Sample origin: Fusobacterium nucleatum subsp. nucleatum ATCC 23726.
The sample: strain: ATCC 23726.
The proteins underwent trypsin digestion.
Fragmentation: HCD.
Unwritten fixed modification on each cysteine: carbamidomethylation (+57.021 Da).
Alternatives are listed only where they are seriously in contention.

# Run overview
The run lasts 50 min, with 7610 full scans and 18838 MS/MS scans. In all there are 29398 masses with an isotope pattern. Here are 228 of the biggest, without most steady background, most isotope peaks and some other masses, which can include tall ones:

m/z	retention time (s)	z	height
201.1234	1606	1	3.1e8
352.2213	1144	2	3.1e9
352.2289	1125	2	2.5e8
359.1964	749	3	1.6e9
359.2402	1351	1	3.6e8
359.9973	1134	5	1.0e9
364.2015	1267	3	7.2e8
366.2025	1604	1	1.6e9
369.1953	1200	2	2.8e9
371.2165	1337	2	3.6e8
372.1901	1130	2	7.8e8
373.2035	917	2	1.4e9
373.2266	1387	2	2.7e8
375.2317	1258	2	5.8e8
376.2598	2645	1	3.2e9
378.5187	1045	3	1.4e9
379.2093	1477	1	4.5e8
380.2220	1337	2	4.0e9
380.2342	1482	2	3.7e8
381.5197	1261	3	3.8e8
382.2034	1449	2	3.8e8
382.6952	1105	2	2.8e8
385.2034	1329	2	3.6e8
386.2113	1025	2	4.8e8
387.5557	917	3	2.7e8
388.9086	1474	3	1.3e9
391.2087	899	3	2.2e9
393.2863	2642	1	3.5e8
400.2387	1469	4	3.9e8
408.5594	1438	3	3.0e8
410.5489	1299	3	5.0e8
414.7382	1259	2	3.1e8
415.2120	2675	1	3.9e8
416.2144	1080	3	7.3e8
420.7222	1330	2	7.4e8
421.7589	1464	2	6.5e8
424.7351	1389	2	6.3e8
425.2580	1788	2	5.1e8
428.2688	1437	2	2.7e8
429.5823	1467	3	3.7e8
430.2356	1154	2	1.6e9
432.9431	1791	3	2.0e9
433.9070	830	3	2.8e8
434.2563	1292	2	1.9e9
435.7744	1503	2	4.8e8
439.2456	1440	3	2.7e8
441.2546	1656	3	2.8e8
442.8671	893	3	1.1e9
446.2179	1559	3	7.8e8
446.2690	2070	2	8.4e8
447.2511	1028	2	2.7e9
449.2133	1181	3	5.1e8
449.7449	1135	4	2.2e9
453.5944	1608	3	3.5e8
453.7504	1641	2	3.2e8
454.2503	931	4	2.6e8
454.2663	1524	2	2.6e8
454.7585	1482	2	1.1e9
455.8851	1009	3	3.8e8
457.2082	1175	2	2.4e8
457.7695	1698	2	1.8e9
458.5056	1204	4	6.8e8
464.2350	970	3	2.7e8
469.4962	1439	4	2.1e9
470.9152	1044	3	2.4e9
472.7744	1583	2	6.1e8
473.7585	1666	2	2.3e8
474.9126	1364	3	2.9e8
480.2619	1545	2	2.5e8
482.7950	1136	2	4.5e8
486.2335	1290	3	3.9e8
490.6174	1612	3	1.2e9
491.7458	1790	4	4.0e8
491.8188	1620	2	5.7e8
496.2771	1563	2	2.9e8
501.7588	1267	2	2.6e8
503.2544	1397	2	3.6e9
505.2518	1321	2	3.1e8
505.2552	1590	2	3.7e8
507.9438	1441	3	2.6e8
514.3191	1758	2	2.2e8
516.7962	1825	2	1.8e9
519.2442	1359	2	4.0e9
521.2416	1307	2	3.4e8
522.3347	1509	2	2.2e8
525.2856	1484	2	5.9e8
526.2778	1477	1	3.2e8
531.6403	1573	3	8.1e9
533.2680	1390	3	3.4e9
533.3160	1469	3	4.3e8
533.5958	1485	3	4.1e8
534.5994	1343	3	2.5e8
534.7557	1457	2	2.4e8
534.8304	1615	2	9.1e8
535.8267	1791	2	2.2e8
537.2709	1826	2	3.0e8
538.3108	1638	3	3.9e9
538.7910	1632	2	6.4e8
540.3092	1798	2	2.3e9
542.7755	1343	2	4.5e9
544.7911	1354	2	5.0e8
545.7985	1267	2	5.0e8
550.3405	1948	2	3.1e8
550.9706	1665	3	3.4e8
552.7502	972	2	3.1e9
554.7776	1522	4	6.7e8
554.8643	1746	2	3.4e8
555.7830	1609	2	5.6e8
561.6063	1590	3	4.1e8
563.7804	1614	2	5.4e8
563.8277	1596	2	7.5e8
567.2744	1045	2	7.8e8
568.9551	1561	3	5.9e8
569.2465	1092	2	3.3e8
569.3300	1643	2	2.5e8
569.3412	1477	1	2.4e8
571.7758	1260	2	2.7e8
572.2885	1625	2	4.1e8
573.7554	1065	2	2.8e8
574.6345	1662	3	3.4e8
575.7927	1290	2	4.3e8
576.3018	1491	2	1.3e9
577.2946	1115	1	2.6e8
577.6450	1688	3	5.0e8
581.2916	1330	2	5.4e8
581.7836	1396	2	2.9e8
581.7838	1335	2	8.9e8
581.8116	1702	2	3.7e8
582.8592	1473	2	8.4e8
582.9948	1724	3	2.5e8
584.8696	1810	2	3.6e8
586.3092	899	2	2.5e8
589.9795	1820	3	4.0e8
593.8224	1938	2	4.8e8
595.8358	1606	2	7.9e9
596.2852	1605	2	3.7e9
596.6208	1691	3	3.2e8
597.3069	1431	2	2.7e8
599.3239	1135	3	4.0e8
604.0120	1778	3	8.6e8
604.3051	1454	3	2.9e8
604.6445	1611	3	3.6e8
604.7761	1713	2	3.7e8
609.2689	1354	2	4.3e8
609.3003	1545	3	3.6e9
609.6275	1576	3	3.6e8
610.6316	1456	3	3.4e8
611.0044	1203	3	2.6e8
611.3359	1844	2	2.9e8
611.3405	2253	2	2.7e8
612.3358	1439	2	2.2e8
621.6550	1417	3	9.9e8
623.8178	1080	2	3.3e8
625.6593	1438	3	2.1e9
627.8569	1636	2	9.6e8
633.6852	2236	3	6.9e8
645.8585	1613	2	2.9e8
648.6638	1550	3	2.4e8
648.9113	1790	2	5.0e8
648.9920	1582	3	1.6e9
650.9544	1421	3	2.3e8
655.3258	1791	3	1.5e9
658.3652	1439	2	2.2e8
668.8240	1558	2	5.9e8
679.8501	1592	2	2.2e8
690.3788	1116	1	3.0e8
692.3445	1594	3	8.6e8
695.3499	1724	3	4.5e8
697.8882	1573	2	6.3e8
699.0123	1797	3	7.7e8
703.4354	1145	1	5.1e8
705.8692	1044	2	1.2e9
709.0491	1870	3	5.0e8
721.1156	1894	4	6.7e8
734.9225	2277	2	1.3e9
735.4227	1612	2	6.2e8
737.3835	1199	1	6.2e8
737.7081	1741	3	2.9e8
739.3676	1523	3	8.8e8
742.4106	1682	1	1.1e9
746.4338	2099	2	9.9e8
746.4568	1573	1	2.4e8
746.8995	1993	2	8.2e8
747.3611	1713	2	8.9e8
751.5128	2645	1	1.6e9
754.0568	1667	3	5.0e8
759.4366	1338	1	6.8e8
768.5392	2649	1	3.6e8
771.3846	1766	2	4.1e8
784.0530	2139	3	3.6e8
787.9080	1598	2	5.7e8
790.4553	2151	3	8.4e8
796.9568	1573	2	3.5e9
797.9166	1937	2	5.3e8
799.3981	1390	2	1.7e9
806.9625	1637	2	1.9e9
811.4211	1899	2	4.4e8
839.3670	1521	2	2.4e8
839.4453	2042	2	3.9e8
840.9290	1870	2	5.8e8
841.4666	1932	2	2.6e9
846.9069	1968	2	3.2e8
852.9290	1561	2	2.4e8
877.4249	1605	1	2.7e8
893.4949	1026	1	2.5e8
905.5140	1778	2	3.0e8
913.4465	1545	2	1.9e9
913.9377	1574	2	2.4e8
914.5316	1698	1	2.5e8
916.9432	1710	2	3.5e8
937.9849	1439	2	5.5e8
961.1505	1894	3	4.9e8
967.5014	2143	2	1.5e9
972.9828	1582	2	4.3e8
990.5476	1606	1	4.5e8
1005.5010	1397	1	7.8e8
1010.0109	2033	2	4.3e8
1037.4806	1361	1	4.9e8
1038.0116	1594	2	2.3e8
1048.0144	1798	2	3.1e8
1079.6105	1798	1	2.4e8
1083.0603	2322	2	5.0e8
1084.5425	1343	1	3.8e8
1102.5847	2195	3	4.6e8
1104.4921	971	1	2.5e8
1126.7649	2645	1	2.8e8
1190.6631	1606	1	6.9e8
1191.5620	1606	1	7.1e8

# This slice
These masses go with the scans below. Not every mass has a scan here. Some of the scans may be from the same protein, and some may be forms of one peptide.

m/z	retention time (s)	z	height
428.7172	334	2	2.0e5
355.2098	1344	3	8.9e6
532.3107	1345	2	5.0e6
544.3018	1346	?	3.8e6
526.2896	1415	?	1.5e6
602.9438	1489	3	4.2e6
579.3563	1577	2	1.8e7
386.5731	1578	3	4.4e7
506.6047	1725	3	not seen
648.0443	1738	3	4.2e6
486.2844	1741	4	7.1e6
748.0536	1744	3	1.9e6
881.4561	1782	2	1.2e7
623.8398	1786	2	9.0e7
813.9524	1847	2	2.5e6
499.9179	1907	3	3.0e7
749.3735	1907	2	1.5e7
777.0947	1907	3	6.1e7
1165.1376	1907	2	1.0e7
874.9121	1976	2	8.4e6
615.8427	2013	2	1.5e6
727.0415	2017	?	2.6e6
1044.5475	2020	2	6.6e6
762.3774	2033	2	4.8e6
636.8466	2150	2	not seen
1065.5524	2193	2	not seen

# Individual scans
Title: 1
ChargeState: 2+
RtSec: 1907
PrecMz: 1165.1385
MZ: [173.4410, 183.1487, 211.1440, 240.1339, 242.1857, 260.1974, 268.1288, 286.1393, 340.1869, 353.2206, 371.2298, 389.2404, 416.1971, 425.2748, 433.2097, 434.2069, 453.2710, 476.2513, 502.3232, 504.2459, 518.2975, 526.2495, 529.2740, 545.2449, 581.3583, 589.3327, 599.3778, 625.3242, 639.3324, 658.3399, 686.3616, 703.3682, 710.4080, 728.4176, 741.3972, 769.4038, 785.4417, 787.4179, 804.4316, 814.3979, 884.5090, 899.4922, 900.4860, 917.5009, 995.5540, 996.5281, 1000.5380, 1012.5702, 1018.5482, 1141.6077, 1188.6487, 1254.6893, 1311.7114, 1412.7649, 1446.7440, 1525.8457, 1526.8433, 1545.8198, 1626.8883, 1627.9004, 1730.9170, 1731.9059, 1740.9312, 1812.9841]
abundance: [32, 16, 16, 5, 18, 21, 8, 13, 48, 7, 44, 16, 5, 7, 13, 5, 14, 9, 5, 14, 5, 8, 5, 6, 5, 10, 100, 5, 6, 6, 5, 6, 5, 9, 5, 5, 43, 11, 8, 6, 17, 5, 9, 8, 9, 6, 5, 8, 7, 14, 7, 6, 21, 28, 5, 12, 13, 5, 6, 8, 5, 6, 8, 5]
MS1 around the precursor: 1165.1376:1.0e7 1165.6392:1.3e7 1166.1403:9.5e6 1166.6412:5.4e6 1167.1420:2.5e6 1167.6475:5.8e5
Call: IKEFANTLTGLEQVGEPIEIK, probability 99%
From: Metallo-beta-lactamase domain protein (fprA, D5RFV7)
Assignments: 183.15 [PI-CO internal] | 211.14 [PI internal] | 242.19 [b2] | 260.20 [y2] | 268.13 [VGE-H2O internal] | 286.14 [VGE internal] | 340.19 [EPI internal] | 353.22 [b3-H2O] | 371.23 [b3] | 389.24 [y3] | 453.27 [PIEI internal] | 476.25 [KEFA internal] | 502.32 [y4] | 518.30 [b4] | 581.36 [y5-H2O] | 589.33 [b5] | 599.38 [y5] | 686.36 [b6-NH3] | 703.37 [b6] | 710.41 [y6-H2O] | 728.42 [y6] | 785.44 [y7] | 804.43 [b7] | 884.51 [y8] | 899.49 [b8-H2O] | 900.49 [b8-NH3] | 917.50 [b8] | 995.55 [y9-NH3] | 1000.54 [b9-H2O] | 1012.57 [y9] | 1018.55 [b9] | 1141.61 [y10] | 1188.65 [b11] | 1254.69 [y11] | 1311.71 [y12] | 1412.76 [y13] | 1525.85 [y14] | 1526.84 [b14-H2O] | 1626.89 [y15] | 1627.90 [y15 iso1] | 1730.92 [b16] | 1731.91 [b16 iso1] | 1740.93 [y16]

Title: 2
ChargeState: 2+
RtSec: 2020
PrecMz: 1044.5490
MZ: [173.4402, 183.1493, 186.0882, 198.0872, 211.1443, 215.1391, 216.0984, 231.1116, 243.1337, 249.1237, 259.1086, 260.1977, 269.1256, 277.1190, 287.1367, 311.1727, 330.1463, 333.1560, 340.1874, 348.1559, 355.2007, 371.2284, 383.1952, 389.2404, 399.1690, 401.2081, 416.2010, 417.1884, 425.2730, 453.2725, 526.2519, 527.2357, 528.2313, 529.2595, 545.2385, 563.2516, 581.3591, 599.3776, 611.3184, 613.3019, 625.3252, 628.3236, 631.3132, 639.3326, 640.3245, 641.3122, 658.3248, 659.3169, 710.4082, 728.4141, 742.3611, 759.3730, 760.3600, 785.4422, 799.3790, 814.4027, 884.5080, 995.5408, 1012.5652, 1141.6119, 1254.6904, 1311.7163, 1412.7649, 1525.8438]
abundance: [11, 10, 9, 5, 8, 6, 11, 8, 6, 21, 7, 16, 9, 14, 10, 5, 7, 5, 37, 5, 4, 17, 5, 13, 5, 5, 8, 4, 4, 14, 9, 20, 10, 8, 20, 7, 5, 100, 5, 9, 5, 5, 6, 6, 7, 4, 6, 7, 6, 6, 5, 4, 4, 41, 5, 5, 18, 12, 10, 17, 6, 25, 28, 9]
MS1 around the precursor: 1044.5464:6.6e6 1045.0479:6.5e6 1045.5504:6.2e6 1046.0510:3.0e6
Compared with scan 1, this peptide measures about 241.18 Da lighter. Shared peaks include scan 1's y7, y8, y9, y10, y11, y12, y13 and y14. Moved by the same mass: scan 1's b4 to 277.12 (b2 here), b5 to 348.16 (b3 here), b7 to 563.25 (b5 here).
Call: EFANTLTGLEQVGEPIEIK, probability 99%
From: Metallo-beta-lactamase domain protein (fprA, D5RFV7)
Assignments: 183.15 [PI-CO internal] | 186.09 [AN internal] | 198.09 [NT-H2O internal] | 211.14 [PI internal] | 215.14 [TL internal] | 216.10 [NT internal] | 243.13 [LE internal] | 249.12 [a2] | 259.11 [b2-H2O] | 260.20 [y2] | 269.13 [ANT-H2O internal] | 277.12 [b2] | 287.14 [ANT internal] | 330.15 [b3-H2O] | 333.16 [FAN internal] | 340.19 [EPI internal] | 348.16 [b3] | 371.23 [y3-H2O] | 383.20 [VGEP internal] | 389.24 [y3] | 453.27 [PIEI internal] | 545.24 [b5-H2O] | 563.25 [b5] | 599.38 [y5] | 658.32 [b6-H2O] | 710.41 [y6-H2O] | 728.41 [y6] | 759.37 [b7-H2O] | 785.44 [y7] | 884.51 [y8] | 995.54 [y9-NH3] | 1012.57 [y9] | 1141.61 [y10] | 1254.69 [y11] | 1311.72 [y12] | 1412.76 [y13] | 1525.84 [y14]

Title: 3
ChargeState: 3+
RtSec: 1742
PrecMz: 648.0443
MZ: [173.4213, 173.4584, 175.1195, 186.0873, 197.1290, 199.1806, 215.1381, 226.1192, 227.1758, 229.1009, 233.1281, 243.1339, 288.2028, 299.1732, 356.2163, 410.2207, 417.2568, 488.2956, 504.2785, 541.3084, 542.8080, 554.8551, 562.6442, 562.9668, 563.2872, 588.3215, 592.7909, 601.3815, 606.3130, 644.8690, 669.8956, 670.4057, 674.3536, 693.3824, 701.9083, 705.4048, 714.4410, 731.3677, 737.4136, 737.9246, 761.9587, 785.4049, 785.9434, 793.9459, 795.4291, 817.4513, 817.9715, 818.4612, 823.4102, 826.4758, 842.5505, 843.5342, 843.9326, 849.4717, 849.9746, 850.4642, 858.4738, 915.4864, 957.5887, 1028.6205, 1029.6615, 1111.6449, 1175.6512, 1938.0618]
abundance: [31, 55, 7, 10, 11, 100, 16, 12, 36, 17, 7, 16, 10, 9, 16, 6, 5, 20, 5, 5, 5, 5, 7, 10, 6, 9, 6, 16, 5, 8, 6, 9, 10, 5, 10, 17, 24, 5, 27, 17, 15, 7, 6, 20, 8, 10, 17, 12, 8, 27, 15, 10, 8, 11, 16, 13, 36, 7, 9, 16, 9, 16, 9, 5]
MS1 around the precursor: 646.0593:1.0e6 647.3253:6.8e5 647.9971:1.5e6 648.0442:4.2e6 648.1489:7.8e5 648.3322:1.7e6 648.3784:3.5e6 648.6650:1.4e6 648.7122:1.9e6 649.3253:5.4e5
Call: LIELANLM(+15.99)ADKLIANRK, probability 99%
From: Metallo-beta-lactamase domain protein (fprA, D5RFV7)
Assignments: 186.09 [AN internal] | 199.18 [a2] | 215.14 [IE-CO internal] | 227.18 [b2] | 243.13 [IE internal] | 299.17 [LAN internal] | 356.22 [b3] | 417.26 [y3] | 488.30 [y4] | 588.32 [y10 2+] | 601.38 [y5] | 606.31 [b11-NH3 2+] | 644.87 [y11 2+] | 669.90 [y12-CH4SO 2+] | 693.38 [y12-NH3 2+] | 701.91 [y12 2+] | 737.41 [y13 2+] | 761.96 [y14-CH4SO 2+] | 793.95 [y14 2+] | 826.48 [y15-CH4SO 2+] | 842.55 [y7] | 849.47 [y15-H2O 2+] | 849.97 [y15-NH3 2+] | 858.47 [y15 2+] | 957.59 [y8] | 1028.62 [y9] | 1175.65 [y10]

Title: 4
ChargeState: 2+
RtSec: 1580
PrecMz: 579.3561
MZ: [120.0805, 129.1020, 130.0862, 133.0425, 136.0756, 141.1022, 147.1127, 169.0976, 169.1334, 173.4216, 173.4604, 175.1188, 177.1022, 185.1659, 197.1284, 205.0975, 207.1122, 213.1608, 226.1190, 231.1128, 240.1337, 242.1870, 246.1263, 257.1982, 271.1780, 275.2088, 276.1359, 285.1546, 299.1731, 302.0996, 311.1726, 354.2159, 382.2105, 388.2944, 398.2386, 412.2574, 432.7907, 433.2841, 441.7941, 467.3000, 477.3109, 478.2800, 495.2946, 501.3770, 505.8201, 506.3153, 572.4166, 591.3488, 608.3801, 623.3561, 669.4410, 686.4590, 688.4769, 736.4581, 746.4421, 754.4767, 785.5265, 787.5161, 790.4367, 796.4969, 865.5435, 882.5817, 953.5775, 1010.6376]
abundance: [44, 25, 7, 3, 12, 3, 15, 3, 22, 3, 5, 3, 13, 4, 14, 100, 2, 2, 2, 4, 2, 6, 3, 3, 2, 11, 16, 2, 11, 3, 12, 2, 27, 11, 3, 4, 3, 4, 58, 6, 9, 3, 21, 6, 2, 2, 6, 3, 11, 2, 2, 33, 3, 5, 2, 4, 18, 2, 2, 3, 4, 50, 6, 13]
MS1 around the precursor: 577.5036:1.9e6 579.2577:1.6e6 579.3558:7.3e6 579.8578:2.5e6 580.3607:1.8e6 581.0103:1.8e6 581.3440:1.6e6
Call: FGAPVNAILKK, probability 99%
From: Metallo-beta-lactamase domain protein (fprA, D5RFV7)
Assignments: 120.08 [F immonium] | 129.10 [y1-H2O] | 130.09 [y1-NH3] | 141.10 [AP-CO internal] | 147.11 [y1] | 169.10 [AP internal] | 169.13 [PV-CO internal] | 177.10 [a2] | 197.13 [PV internal] | 205.10 [b2] | 226.12 [GAP internal] | 242.19 [LK internal] | 257.20 [y2-H2O] | 275.21 [y2] | 276.14 [b3] | 285.15 [VNA internal] | 299.17 [NAI internal] | 311.17 [PVN internal] | 382.21 [APVN internal] | 388.29 [y3] | 398.24 [VNAI internal] | 412.26 [NAIL internal] | 433.28 [y8-NH3 2+] | 441.79 [y8 2+] | 477.31 [y9 2+] | 495.29 [PVNAI internal] | 501.38 [y4] | 505.82 [y10 2+] | 572.42 [y5] | 608.38 [PVNAIL internal] | 686.46 [y6] | 785.53 [y7] | 865.54 [y8-NH3] | 882.58 [y8] | 1010.64 [y10]

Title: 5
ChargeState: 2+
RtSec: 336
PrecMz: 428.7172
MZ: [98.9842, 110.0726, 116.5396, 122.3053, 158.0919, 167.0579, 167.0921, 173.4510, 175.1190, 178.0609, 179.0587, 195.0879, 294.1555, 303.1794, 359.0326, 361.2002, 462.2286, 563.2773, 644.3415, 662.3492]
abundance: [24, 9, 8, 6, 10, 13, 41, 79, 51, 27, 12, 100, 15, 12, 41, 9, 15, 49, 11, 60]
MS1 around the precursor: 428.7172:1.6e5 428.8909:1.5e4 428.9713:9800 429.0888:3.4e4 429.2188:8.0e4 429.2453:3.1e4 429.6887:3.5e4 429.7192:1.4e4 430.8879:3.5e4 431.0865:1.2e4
Call: GHVTSAER, probability 99%
From: Metallo-beta-lactamase domain protein (fprA, D5RFV7)
Assignments: 110.07 [H immonium] | 158.09 [y1-NH3] | 167.09 [a2] | 175.12 [y1] | 195.09 [b2] | 294.16 [b3] | 462.23 [y4] | 563.28 [y5] | 644.34 [y6-H2O] | 662.35 [y6]

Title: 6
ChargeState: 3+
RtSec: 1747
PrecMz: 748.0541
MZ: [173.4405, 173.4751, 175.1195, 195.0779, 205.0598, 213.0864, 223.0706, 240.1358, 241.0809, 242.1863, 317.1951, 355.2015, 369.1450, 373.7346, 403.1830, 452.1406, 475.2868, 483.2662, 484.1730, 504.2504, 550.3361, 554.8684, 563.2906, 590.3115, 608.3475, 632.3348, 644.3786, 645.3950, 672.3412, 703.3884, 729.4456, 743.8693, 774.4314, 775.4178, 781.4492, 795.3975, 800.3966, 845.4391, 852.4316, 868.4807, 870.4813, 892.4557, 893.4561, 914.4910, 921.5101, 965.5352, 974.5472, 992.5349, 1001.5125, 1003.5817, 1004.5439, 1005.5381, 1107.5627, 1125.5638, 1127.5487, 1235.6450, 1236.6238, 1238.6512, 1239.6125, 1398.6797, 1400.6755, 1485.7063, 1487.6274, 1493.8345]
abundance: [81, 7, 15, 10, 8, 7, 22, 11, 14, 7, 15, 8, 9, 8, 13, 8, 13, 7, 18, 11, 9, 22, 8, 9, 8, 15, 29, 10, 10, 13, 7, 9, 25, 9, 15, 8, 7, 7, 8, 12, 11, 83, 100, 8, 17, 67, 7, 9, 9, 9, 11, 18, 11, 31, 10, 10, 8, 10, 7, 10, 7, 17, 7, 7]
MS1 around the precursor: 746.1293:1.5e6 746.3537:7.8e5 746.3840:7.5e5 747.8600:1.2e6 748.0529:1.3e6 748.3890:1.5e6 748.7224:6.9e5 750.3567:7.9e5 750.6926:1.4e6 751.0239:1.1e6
Call: KLSSVEISCICPSHGLIWR, probability 99%
From: Metallo-beta-lactamase domain protein (fprA, D5RFV7)
Assignments: 175.12 [y1] | 242.19 [b2] | 403.18 [SSVE internal] | 483.27 [y8 2+] | 563.29 [y9 2+] | 781.45 [y6] | 868.48 [y7] | 965.54 [y8] | 1107.56 [y9-H2O] | 1125.56 [y9] | 1238.65 [y10] | 1398.68 [y11] | 1485.71 [y12]

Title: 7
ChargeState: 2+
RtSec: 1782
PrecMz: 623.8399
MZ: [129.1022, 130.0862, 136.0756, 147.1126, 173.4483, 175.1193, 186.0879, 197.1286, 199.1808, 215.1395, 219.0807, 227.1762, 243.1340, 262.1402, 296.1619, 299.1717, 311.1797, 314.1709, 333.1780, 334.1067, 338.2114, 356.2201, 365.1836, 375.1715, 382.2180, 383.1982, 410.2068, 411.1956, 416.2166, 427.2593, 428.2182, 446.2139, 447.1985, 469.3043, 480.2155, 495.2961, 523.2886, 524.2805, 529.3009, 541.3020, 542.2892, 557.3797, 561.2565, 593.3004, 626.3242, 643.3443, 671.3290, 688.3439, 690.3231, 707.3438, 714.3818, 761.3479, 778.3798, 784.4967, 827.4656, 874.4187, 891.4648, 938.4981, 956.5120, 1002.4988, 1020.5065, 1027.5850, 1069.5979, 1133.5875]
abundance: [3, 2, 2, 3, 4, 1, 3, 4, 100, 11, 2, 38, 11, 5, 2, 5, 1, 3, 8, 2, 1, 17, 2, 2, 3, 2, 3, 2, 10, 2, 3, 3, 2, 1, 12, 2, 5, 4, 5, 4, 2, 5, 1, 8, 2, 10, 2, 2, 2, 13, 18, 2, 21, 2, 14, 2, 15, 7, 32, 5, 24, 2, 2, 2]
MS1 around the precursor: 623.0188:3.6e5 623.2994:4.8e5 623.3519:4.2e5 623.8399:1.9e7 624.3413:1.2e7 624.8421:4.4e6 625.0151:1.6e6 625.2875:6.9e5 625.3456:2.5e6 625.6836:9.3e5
Relative to scan 3, this peptide measures about 695.45 Da lighter. Recurring here: scan 3's b2 and b3. Moved by the same mass: that scan's y8 to 262.14 (y2 here), y9 to 333.18 (y3 here), y10 to 480.22 (y4 here).
Call: LIELANLM(+15.99)ADK, probability 99%
From: Metallo-beta-lactamase domain protein (fprA, D5RFV7)
Assignments: 129.10 [y1-H2O] | 130.09 [y1-NH3] | 147.11 [y1] | 186.09 [AN internal] | 199.18 [a2] | 215.14 [IE-CO internal] | 219.08 [M(+15.99)A internal] | 227.18 [b2] | 243.13 [IE internal] | 262.14 [y2] | 296.16 [ELA-H2O internal] | 299.17 [LAN internal] | 314.17 [ELA internal] | 333.18 [y3] | 334.11 [M(+15.99)AD internal] | 338.21 [b3-H2O] | 356.22 [b3] | 375.17 [NLM(+15.99) internal] | 416.22 [y4-CH4SO] | 427.26 [IELA internal] | 428.22 [ELAN internal] | 469.30 [b4] | 480.22 [y4] | 529.30 [y5-CH4SO] | 593.30 [y5] | 643.34 [y6-CH4SO] | 690.32 [y6-NH3] | 707.34 [y6] | 714.38 [y7-CH4SO] | 761.35 [y7-NH3] | 778.38 [y7] | 827.47 [y8-CH4SO] | 891.46 [y8] | 956.51 [y9-CH4SO] | 1002.50 [y9-H2O] | 1020.51 [y9] | 1069.60 [y10-CH4SO] | 1133.59 [y10]

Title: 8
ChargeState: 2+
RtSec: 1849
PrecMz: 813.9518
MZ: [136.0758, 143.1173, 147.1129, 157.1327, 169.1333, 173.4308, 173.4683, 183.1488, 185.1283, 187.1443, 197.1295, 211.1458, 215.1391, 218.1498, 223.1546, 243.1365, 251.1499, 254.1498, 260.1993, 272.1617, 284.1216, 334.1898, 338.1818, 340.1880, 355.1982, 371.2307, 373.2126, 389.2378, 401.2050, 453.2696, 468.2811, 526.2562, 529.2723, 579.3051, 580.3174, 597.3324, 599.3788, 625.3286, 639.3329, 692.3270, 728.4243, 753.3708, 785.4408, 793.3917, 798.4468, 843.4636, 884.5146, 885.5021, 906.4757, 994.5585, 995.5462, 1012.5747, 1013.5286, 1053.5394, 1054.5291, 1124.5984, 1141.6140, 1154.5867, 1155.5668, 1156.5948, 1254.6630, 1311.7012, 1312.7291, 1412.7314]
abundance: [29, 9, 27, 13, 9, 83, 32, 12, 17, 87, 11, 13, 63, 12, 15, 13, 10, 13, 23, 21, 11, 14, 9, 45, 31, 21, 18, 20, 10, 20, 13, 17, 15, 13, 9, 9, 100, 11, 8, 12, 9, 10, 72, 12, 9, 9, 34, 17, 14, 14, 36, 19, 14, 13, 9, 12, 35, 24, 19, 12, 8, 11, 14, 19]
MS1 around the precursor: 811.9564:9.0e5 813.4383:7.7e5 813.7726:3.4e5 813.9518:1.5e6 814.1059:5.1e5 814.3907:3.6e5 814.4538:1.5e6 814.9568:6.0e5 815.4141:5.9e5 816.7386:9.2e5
Relative to scan 2, the neutral mass is about 461.19 Da lighter. Shared peaks include that scan's y3, y5, y6, y7, y8, y9, y10 and y12.
Call: TLTGLEQVGEPIEIK, probability 99%
From: Metallo-beta-lactamase domain protein (fprA, D5RFV7)
Assignments: 147.11 [y1] | 183.15 [PI-CO internal] | 187.14 [a2] | 197.13 [b2-H2O] | 211.15 [PI internal] | 215.14 [b2] | 243.14 [LE internal] | 254.15 [LTG-H2O internal] | 260.20 [y2] | 272.16 [LTG internal] | 340.19 [EPI internal] | 355.20 [b4-H2O] | 371.23 [y3-H2O] | 373.21 [b4] | 389.24 [y3] | 401.21 [TGLE internal] | 453.27 [PIEI internal] | 468.28 [b5-H2O] | 597.33 [b6-H2O] | 599.38 [y5] | 728.42 [y6] | 785.44 [y7] | 884.51 [y8] | 994.56 [y9-H2O] | 995.55 [y9-NH3] | 1012.57 [y9] | 1124.60 [y10-NH3] | 1141.61 [y10] | 1311.70 [y12]

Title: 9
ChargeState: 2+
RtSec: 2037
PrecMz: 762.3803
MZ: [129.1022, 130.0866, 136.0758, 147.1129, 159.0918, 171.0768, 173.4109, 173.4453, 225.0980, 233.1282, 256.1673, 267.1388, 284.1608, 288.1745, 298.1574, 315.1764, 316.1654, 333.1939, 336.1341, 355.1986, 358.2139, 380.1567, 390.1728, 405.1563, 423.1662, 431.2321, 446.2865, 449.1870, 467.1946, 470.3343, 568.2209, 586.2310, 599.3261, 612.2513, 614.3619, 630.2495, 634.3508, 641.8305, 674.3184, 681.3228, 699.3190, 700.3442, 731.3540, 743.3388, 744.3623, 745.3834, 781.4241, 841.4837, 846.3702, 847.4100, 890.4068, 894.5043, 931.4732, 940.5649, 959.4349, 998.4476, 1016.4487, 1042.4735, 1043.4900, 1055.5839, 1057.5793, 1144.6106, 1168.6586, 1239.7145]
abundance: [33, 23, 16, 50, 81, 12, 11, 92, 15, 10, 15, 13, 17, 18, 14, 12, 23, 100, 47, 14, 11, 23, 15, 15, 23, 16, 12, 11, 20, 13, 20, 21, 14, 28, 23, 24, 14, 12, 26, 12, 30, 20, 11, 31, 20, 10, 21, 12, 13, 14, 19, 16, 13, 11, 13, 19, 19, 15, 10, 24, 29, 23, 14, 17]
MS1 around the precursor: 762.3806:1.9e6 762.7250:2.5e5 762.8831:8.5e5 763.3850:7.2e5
Call: (+26.02)-TDHSYIFSTIWK, probability 90%
From: Metallo-beta-lactamase domain protein (fprA, D5RFV7)
Assignments: 129.10 [y1-H2O] | 130.09 [y1-NH3] | 136.08 [Y immonium] | 147.11 [y1] | 159.09 [W immonium] | 316.17 [y2-NH3] | 333.19 [y2] | 380.16 [b3] | 467.19 [b4] | 612.25 [b5-H2O] | 630.25 [b5] | 634.35 [y5] | 743.34 [b6] | 781.42 [y6] | 890.41 [b7] | 894.50 [y7] | 959.43 [b8-H2O] | 1057.58 [y8] | 1144.61 [y9]

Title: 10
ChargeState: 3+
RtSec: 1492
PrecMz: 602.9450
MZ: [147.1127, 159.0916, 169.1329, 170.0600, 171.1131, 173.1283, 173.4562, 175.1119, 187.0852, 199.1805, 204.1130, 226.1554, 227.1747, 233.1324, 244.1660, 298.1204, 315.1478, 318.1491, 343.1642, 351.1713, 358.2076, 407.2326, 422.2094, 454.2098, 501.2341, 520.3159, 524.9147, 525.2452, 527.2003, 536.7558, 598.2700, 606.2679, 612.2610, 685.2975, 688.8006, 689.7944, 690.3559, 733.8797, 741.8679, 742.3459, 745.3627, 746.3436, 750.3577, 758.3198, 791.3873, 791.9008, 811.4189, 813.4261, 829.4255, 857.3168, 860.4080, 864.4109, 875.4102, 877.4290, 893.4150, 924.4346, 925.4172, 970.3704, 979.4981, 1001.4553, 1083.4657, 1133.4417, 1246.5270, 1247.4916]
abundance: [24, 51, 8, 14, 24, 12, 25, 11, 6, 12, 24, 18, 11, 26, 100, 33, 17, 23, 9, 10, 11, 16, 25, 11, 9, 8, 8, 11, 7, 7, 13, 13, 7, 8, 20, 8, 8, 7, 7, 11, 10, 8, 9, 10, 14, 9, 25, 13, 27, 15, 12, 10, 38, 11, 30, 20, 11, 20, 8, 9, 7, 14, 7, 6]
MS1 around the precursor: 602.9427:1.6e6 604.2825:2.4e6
Call: GLM(+15.99)LGSCAHNN(+0.98)DIYPK, probability 75%; else GLM(+15.99)LGSCAHN(+0.98)NDIYPK, probability 20%
Same sequence; the site is what is uncertain.
From: Metallo-beta-lactamase domain protein (fprA, D5RFV7)
Assignments under the best match: 147.11 [y1] | 171.11 [b2] | 226.16 [y2-H2O] | 244.17 [y2] | 318.15 [b3] | 407.23 [y3] | 501.23 [y8 2+] | 520.32 [y4] | 536.76 [y9 2+] | 688.80 [y12 2+] | 750.36 [y6] | 864.41 [y7] | 875.41 [y15 2+] | 925.42 [b9-H2O] | 1001.46 [y8]

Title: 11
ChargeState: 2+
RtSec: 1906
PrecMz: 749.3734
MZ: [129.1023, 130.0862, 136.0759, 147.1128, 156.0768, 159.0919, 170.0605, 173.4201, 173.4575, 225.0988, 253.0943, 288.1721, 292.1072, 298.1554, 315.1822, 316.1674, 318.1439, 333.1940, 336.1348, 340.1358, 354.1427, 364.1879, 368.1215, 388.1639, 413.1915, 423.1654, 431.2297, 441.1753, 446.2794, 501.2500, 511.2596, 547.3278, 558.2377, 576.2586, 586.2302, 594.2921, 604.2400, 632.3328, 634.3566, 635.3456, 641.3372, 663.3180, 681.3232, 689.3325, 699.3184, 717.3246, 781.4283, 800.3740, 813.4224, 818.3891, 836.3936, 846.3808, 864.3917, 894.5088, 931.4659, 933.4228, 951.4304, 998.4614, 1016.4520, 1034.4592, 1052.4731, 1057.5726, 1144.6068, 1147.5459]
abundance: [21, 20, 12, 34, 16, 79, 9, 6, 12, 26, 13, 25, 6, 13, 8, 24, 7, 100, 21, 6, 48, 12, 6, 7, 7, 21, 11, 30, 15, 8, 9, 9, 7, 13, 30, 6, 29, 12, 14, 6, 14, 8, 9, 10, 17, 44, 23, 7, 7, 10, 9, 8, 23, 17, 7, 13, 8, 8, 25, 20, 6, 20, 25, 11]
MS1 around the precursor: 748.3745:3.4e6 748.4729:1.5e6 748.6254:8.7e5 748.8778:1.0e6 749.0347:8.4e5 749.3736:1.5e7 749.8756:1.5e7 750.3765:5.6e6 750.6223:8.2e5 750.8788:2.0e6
Compared with scan 9, the neutral mass is about 26.01 Da lighter. The peaks in common include scan 9's y1, y2, y5, y6, y7, y8 and y9. Shifted by that mass: scan 9's b3 to 354.14, b4 to 441.18, b5 to 604.24, b6 to 717.32, b7 to 864.39.
Call: TDHSYIFSTIWK, probability 99%
From: Metallo-beta-lactamase domain protein (fprA, D5RFV7)
Assignments: 129.10 [y1-H2O] | 130.09 [y1-NH3] | 136.08 [Y immonium] | 147.11 [y1] | 159.09 [W immonium] | 225.10 [HS internal] | 253.09 [DH internal] | 315.18 [y2-H2O] | 316.17 [y2-NH3] | 333.19 [y2] | 336.13 [b3-H2O] | 354.14 [b3] | 364.19 [SYI internal] | 388.16 [HSY internal] | 423.17 [b4-H2O] | 441.18 [b4] | 446.28 [y3] | 501.25 [HSYI internal] | 511.26 [SYIF internal] | 547.33 [y4] | 586.23 [b5-H2O] | 604.24 [b5] | 632.33 [y10-H2O 2+] | 634.36 [y5] | 641.34 [y10 2+] | 689.33 [a6] | 699.32 [b6-H2O] | 717.32 [b6] | 781.43 [y6] | 836.39 [a7] | 846.38 [b7-H2O] | 864.39 [b7] | 894.51 [y7] | 933.42 [b8-H2O] | 951.43 [b8] | 1034.46 [b9-H2O] | 1052.47 [b9] | 1057.57 [y8] | 1144.61 [y9] | 1147.55 [b10-H2O]

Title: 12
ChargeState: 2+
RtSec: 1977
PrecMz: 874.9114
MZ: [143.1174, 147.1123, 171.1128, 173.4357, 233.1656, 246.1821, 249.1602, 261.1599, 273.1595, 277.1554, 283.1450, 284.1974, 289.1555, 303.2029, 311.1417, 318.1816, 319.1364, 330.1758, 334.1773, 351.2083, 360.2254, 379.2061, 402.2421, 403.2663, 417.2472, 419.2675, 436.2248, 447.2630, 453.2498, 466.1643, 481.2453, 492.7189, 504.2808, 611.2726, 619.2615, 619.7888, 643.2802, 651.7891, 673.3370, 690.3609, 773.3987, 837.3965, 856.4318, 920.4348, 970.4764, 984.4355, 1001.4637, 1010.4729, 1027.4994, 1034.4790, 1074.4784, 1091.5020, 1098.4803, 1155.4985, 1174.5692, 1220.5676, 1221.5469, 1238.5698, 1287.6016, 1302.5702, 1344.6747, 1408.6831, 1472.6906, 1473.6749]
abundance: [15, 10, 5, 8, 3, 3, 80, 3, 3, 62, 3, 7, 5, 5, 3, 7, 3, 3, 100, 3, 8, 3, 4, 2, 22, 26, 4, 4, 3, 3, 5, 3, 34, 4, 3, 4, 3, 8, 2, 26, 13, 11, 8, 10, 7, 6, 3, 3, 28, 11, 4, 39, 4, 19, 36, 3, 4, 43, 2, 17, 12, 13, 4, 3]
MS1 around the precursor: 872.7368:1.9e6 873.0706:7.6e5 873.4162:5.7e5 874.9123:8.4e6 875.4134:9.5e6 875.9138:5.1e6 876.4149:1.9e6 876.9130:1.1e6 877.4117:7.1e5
Call: YLGIFGNM(+15.99)M(+15.99)WSGGGVK, probability 99%
From: Metallo-beta-lactamase domain protein (fprA, D5RFV7)
Assignments: 143.12 [LG-CO internal] | 147.11 [y1] | 171.11 [LG internal] | 233.17 [IF-CO internal] | 246.18 [y2] | 249.16 [a2] | 261.16 [IF internal] | 277.16 [b2] | 284.20 [LGI internal] | 303.20 [y3] | 318.18 [GIF internal] | 334.18 [b3] | 360.23 [y4] | 417.25 [y5] | 419.27 [a4] | 447.26 [b4] | 492.72 [y9 2+] | 504.28 [y6] | 619.79 [y12-CH4SO 2+] | 643.28 [y12-NH3 2+] | 651.79 [y12 2+] | 673.34 [y7-NH3] | 690.36 [y7] | 773.40 [y8-CH4SO] | 837.40 [y8] | 920.43 [y9-CH4SO] | 984.44 [y9] | 1034.48 [y10-CH4SO] | 1091.50 [y11-CH4SO] | 1098.48 [y10] | 1155.50 [y11] | 1238.57 [y12-CH4SO] | 1302.57 [y12] | 1408.68 [y14-CH4SO] | 1472.69 [y14]

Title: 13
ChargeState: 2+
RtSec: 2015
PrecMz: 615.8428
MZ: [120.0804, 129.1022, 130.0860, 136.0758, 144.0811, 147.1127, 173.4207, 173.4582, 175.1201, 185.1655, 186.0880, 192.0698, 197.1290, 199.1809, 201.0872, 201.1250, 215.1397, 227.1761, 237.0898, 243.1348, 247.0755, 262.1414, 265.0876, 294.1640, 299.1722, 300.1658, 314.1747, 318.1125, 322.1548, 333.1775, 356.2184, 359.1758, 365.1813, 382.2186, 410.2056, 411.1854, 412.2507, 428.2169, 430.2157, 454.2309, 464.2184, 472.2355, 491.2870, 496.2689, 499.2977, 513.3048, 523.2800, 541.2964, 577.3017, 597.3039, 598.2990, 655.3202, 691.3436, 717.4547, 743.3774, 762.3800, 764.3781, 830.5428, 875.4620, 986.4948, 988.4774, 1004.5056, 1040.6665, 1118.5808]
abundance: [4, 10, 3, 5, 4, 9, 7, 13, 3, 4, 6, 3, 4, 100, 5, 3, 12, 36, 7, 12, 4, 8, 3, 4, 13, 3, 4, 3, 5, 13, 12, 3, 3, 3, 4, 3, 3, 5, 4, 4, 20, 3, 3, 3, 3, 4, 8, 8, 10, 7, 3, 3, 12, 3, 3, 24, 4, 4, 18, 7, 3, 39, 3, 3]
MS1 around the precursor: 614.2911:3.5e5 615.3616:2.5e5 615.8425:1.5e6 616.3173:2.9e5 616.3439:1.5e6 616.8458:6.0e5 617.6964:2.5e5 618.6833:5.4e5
Against scan 7, the neutral mass is about 15.99 Da lighter. Shared peaks include that scan's b2, b3, y1, y2 and y3. Moved by the same mass: that scan's y4 to 464.22, y5 to 577.30, y6 to 691.34, y7 to 762.38, y8 to 875.46.
Call: LIELANLMADK, probability 99%
From: Metallo-beta-lactamase domain protein (fprA, D5RFV7)
Assignments: 129.10 [y1-H2O] | 130.09 [y1-NH3] | 147.11 [y1] | 186.09 [AN internal] | 199.18 [a2] | 215.14 [IE-CO internal] | 227.18 [b2] | 243.13 [IE internal] | 262.14 [y2] | 299.17 [LAN internal] | 318.11 [MAD internal] | 333.18 [y3] | 356.22 [b3] | 359.18 [NLM internal] | 428.22 [ELAN internal] | 464.22 [y4] | 577.30 [y5] | 691.34 [y6] | 762.38 [y7] | 875.46 [y8] | 986.49 [y9-H2O] | 1004.51 [y9]

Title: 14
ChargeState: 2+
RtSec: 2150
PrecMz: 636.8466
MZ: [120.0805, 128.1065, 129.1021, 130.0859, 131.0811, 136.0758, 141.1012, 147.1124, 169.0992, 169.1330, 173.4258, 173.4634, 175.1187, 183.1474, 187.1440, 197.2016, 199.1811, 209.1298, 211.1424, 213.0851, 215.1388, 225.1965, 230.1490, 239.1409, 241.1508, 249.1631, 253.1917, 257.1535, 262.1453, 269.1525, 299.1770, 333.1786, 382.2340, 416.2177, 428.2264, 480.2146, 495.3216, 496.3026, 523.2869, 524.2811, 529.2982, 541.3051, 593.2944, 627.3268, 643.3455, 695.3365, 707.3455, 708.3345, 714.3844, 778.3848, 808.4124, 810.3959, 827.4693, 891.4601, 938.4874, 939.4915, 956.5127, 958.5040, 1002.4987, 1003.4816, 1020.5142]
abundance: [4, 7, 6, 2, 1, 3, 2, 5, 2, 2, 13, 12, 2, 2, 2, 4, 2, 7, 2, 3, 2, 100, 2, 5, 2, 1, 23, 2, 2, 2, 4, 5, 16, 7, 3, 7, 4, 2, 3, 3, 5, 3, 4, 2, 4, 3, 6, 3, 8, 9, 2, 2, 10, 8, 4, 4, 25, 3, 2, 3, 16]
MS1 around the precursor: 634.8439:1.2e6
Compared with scan 7, this peptide measures about 26.01 Da heavier. The peaks in common include scan 7's y1, y3, y4, y5, y6, y7, y8 and y9. Moved by the same mass: that scan's b2 to 253.19, b3 to 382.23, b4 to 495.32.
Call: (+26.02)-LIELANLM(+15.99)ADK, probability 80%; else another sequence or form, probability 20%
From: Metallo-beta-lactamase domain protein (fprA, D5RFV7), if the peptide is right
Assignments: 129.10 [y1-H2O] | 130.09 [y1-NH3] | 147.11 [y1] | 225.20 [a2] | 253.19 [b2] | 333.18 [y3] | 382.23 [b3] | 416.22 [y4-CH4SO] | 480.21 [y4] | 495.32 [b4] | 529.30 [y5-CH4SO] | 593.29 [y5] | 643.35 [y6-CH4SO] | 707.35 [y6] | 714.38 [y7-CH4SO] | 778.38 [y7] | 827.47 [y8-CH4SO] | 891.46 [y8] | 956.51 [y9-CH4SO] | 1002.50 [y9-H2O] | 1003.48 [y9-NH3] | 1020.51 [y9]

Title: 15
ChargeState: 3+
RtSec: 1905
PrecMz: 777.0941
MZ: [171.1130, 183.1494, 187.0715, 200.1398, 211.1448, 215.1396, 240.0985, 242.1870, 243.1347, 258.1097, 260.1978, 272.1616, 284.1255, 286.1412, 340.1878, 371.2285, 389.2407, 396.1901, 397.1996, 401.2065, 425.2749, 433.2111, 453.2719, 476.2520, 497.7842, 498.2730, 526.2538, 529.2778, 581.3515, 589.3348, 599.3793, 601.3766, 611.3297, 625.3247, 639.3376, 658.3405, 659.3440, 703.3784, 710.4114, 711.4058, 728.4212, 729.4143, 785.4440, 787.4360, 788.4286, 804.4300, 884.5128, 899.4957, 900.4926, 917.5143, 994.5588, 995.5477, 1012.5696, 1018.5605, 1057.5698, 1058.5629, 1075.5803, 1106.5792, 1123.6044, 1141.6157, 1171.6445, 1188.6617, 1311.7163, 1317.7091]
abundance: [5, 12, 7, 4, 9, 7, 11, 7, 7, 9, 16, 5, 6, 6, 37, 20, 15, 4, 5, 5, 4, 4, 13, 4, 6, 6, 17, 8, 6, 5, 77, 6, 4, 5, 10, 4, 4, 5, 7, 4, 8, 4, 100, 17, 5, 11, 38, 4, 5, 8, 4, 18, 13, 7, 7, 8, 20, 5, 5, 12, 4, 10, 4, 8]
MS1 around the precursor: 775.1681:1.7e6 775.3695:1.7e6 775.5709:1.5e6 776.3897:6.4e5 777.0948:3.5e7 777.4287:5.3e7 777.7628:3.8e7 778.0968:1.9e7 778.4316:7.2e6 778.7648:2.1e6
The same neutral mass as scan 1, at another charge and at about the same time. The peaks in common include that scan's y3, y5, y6, y7, y8, y9, y10 and y12.
Call: IKEFANTLTGLEQVGEPIEIK, probability 99%
From: Metallo-beta-lactamase domain protein (fprA, D5RFV7)
Assignments: 171.11 [GL internal] | 183.15 [PI-CO internal] | 187.07 [GE internal] | 211.14 [PI internal] | 215.14 [TL internal] | 240.10 [EQ-H2O internal] | 242.19 [b2] | 243.13 [LE internal] | 258.11 [EQ internal] | 260.20 [y2] | 272.16 [LTG internal] | 284.13 [GEP internal] | 286.14 [VGE internal] | 340.19 [EPI internal] | 371.23 [b3] | 389.24 [y3] | 401.21 [TGLE internal] | 453.27 [PIEI internal] | 476.25 [KEFA internal] | 497.78 [y9-H2O 2+] | 498.27 [y9-NH3 2+] | 589.33 [b5] | 599.38 [y5] | 703.38 [b6] | 710.41 [y6-H2O] | 728.42 [y6] | 785.44 [y7] | 804.43 [b7] | 884.51 [y8] | 899.50 [b8-H2O] | 900.49 [b8-NH3] | 917.51 [b8] | 994.56 [y9-H2O] | 995.55 [y9-NH3] | 1012.57 [y9] | 1018.56 [b9] | 1057.57 [b10-H2O] | 1058.56 [b10-NH3] | 1075.58 [b10] | 1123.60 [y10-H2O] | 1141.62 [y10] | 1171.64 [b11-NH3] | 1188.66 [b11] | 1311.72 [y12] | 1317.71 [b12]

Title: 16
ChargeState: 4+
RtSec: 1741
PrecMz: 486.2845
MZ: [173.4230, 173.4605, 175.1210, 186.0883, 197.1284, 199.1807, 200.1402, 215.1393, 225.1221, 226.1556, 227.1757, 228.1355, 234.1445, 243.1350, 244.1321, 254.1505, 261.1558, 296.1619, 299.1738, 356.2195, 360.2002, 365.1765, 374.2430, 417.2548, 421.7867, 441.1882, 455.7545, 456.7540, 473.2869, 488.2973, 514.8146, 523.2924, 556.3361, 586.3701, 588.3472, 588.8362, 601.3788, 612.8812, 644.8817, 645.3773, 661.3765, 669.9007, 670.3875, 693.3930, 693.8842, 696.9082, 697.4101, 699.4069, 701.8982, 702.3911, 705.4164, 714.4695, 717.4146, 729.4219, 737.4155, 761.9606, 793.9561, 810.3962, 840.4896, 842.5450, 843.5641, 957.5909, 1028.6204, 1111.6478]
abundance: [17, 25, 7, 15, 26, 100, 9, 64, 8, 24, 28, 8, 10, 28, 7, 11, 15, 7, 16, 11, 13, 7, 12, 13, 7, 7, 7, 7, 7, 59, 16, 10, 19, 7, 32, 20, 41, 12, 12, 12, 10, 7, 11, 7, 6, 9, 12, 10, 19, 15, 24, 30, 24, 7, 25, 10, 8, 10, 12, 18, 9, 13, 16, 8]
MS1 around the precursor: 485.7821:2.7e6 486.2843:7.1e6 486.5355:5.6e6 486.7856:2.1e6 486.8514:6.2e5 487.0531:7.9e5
Same neutral mass as scan 3, at another charge and at about the same time. Recurring here: scan 3's y5, y7, y8, y9, y11 2+, y12 2+, y13 2+ and y14 2+.
Call: LIELANLM(+15.99)ADKLIANRK, probability 99%
From: Metallo-beta-lactamase domain protein (fprA, D5RFV7)
Assignments: 199.18 [a2] | 227.18 [b2] | 299.17 [LAN internal] | 356.22 [b3] | 417.25 [y3] | 421.79 [y7 2+] | 488.30 [y4] | 514.81 [y9 2+] | 601.38 [y5] | 644.88 [y11 2+] | 645.38 [y11 2+ iso1] | 669.90 [y12-CH4SO 2+] | 693.39 [y12-NH3 2+] | 701.90 [y12 2+] | 705.42 [y13-CH4SO 2+] | 714.47 [y6] | 737.42 [y13 2+] | 761.96 [y14-CH4SO 2+] | 793.96 [y14 2+] | 842.55 [y7] | 957.59 [y8] | 1028.62 [y9]

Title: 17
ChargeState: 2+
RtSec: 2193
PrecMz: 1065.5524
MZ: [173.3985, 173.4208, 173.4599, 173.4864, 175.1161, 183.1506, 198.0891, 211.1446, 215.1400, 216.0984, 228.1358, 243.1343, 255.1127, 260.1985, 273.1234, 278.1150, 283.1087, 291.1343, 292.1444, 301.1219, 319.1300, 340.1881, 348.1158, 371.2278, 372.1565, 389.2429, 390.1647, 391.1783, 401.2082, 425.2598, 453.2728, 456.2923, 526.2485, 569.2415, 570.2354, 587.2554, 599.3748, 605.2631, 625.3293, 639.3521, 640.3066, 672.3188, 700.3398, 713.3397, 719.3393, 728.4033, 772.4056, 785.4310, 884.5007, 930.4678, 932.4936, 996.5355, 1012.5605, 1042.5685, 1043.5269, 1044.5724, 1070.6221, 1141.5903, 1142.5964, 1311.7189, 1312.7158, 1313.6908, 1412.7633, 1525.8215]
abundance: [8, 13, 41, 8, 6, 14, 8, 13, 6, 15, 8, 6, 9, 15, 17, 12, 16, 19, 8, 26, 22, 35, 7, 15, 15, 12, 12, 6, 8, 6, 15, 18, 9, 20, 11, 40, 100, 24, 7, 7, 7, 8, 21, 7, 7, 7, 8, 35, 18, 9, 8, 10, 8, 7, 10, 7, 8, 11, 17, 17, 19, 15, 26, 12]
Against scan 2, this peptide measures about 42.01 Da heavier. Shared peaks include scan 2's y5, y7, y8, y9, y10, y12, y13 and y14. Shifted by that mass: that scan's b2 to 319.13, b3 to 390.16, b5 to 605.26.
Call: (+42.01)-EFANTLTGLEQVGEPIEIK, probability 85%; else another sequence or form, probability 15%
From: Metallo-beta-lactamase domain protein (fprA, D5RFV7)
Assignments: 183.15 [PI-CO internal] | 211.14 [PI internal] | 215.14 [TL internal] | 216.10 [NT internal] | 228.14 [QV internal] | 243.13 [LE internal] | 260.20 [y2] | 291.13 [a2] | 301.12 [b2-H2O] | 319.13 [b2] | 340.19 [EPI internal] | 371.23 [y3-H2O] | 372.16 [b3-H2O] | 389.24 [y3] | 390.16 [b3] | 453.27 [PIEI internal] | 587.26 [b5-H2O] | 599.37 [y5] | 605.26 [b5] | 700.34 [b6-H2O] | 785.43 [y7] | 884.50 [y8] | 1012.56 [y9] | 1141.59 [y10] | 1311.72 [y12] | 1312.72 [y12 iso1] | 1412.76 [y13] | 1525.82 [y14]

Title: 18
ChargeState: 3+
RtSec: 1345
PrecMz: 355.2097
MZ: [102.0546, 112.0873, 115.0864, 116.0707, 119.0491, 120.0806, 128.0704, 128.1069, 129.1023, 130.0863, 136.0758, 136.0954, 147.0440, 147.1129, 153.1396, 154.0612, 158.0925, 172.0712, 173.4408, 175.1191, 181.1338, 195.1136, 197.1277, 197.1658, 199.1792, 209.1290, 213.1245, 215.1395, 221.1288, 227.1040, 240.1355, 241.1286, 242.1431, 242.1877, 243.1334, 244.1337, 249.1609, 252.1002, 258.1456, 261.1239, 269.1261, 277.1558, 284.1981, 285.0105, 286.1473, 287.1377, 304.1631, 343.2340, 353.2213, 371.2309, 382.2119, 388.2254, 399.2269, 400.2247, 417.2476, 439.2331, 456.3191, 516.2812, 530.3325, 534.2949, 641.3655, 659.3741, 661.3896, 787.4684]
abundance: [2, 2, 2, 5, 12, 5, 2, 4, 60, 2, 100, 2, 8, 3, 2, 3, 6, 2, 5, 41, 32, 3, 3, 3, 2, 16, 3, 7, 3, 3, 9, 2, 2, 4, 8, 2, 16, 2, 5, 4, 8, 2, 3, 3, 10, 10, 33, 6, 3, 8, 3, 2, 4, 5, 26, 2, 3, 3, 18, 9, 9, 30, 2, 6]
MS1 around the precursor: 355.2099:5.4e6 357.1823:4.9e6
Call: YIKEIIER, probability 99%
From: Metallo-beta-lactamase domain protein (fprA, D5RFV7)
Assignments: 102.05 [E immonium] | 112.09 [R-NH3 immonium] | 136.08 [Y immonium] | 158.09 [y1-NH3] | 175.12 [y1] | 209.13 [y3 2+] | 215.14 [EI-CO internal] | 240.14 [KE-H2O internal] | 242.19 [IK internal] | 243.13 [EI internal] | 249.16 [a2] | 258.15 [KE internal] | 277.16 [b2] | 287.14 [y2-NH3] | 304.16 [y2] | 353.22 [IKE-H2O internal] | 371.23 [IKE internal] | 388.23 [b3-NH3] | 400.22 [y3-NH3] | 417.25 [y3] | 516.28 [b4-H2O] | 530.33 [y4] | 534.29 [b4] | 641.37 [y5-H2O] | 659.37 [y5] | 787.47 [y6]

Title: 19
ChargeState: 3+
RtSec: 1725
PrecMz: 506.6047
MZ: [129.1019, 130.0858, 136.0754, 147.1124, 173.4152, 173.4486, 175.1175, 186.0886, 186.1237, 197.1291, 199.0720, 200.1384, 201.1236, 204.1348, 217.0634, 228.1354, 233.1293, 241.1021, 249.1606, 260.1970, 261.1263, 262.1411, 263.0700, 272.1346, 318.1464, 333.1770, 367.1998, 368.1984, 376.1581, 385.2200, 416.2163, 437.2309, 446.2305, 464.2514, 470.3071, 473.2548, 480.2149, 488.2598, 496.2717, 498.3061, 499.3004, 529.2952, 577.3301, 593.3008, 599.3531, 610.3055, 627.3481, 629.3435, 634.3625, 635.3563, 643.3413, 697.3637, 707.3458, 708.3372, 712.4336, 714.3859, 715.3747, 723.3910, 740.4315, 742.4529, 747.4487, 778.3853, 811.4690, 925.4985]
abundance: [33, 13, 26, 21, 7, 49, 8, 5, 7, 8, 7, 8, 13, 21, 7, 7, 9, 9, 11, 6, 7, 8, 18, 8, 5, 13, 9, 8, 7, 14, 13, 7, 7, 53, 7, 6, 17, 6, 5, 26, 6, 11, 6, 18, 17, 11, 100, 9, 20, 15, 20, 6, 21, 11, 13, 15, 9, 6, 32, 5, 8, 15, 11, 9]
Against scan 7, this peptide measures about 271.13 Da heavier. Recurring here: that scan's y1, y2, y3, y4, y5, y6 and y7. Shifted by that mass: scan 7's b2 to 498.31 (b4 here), b3 to 627.35 (b5 here), b4 to 740.43 (b6 here).
Call: DRLIELANLM(+15.99)ADK, probability 99%
From: Metallo-beta-lactamase domain protein (fprA, D5RFV7)
Assignments: 129.10 [y1-H2O] | 130.09 [y1-NH3] | 147.11 [y1] | 262.14 [y2] | 272.13 [b2] | 333.18 [y3] | 368.20 [b3-NH3] | 385.22 [b3] | 416.22 [y4-CH4SO] | 437.23 [y8-H2O 2+] | 446.23 [y8 2+] | 470.31 [a4] | 480.21 [y4] | 498.31 [b4] | 529.30 [y5-CH4SO] | 593.30 [y5] | 599.35 [a5] | 627.35 [b5] | 643.34 [y6-CH4SO] | 707.35 [y6] | 712.43 [a6] | 723.39 [b6-NH3] | 740.43 [b6] | 778.39 [y7] | 811.47 [b7] | 925.50 [b8]

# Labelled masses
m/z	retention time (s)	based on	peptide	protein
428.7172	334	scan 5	GHVTSAER	fprA
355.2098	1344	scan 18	YIKEIIER	fprA
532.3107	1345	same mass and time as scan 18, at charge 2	YIKEIIER	fprA
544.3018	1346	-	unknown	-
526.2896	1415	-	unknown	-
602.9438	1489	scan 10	GLM(+15.99)LGSCAHNN(+0.98)DIYPK (site uncertain)	fprA
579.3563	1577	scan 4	FGAPVNAILKK	fprA
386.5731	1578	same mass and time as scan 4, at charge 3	FGAPVNAILKK	fprA
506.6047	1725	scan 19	DRLIELANLM(+15.99)ADK	fprA
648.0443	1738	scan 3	LIELANLM(+15.99)ADKLIANRK	fprA
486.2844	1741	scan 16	LIELANLM(+15.99)ADKLIANRK	fprA
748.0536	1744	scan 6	KLSSVEISCICPSHGLIWR	fprA
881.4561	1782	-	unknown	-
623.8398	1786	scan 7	LIELANLM(+15.99)ADK	fprA
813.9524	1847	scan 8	TLTGLEQVGEPIEIK	fprA
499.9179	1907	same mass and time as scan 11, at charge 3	TDHSYIFSTIWK	fprA
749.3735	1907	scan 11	TDHSYIFSTIWK	fprA
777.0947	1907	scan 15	IKEFANTLTGLEQVGEPIEIK	fprA
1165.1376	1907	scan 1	IKEFANTLTGLEQVGEPIEIK	fprA
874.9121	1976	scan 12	YLGIFGNM(+15.99)M(+15.99)WSGGGVK	fprA
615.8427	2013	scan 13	LIELANLMADK	fprA
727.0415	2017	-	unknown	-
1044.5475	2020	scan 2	EFANTLTGLEQVGEPIEIK	fprA
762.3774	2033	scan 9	(+26.02)-TDHSYIFSTIWK	fprA
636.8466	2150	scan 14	(+26.02)-LIELANLM(+15.99)ADK (uncertain)	fprA, if the peptide is right
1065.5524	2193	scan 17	(+42.01)-EFANTLTGLEQVGEPIEIK	fprA

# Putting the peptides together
- Scans 1, 2, 3, 4, 5, 6, 7, 8, 9, 10, 11, 12, 13, 15, 16, 17, 18 and 19: 13 peptides of Metallo-beta-lactamase domain protein (fprA, D5RFV7). These scans cover residues 204-232, 234-241, 293-304, 307-322, 339-354 and 356-403 of its 403 residues. Scan 14 may belong here too.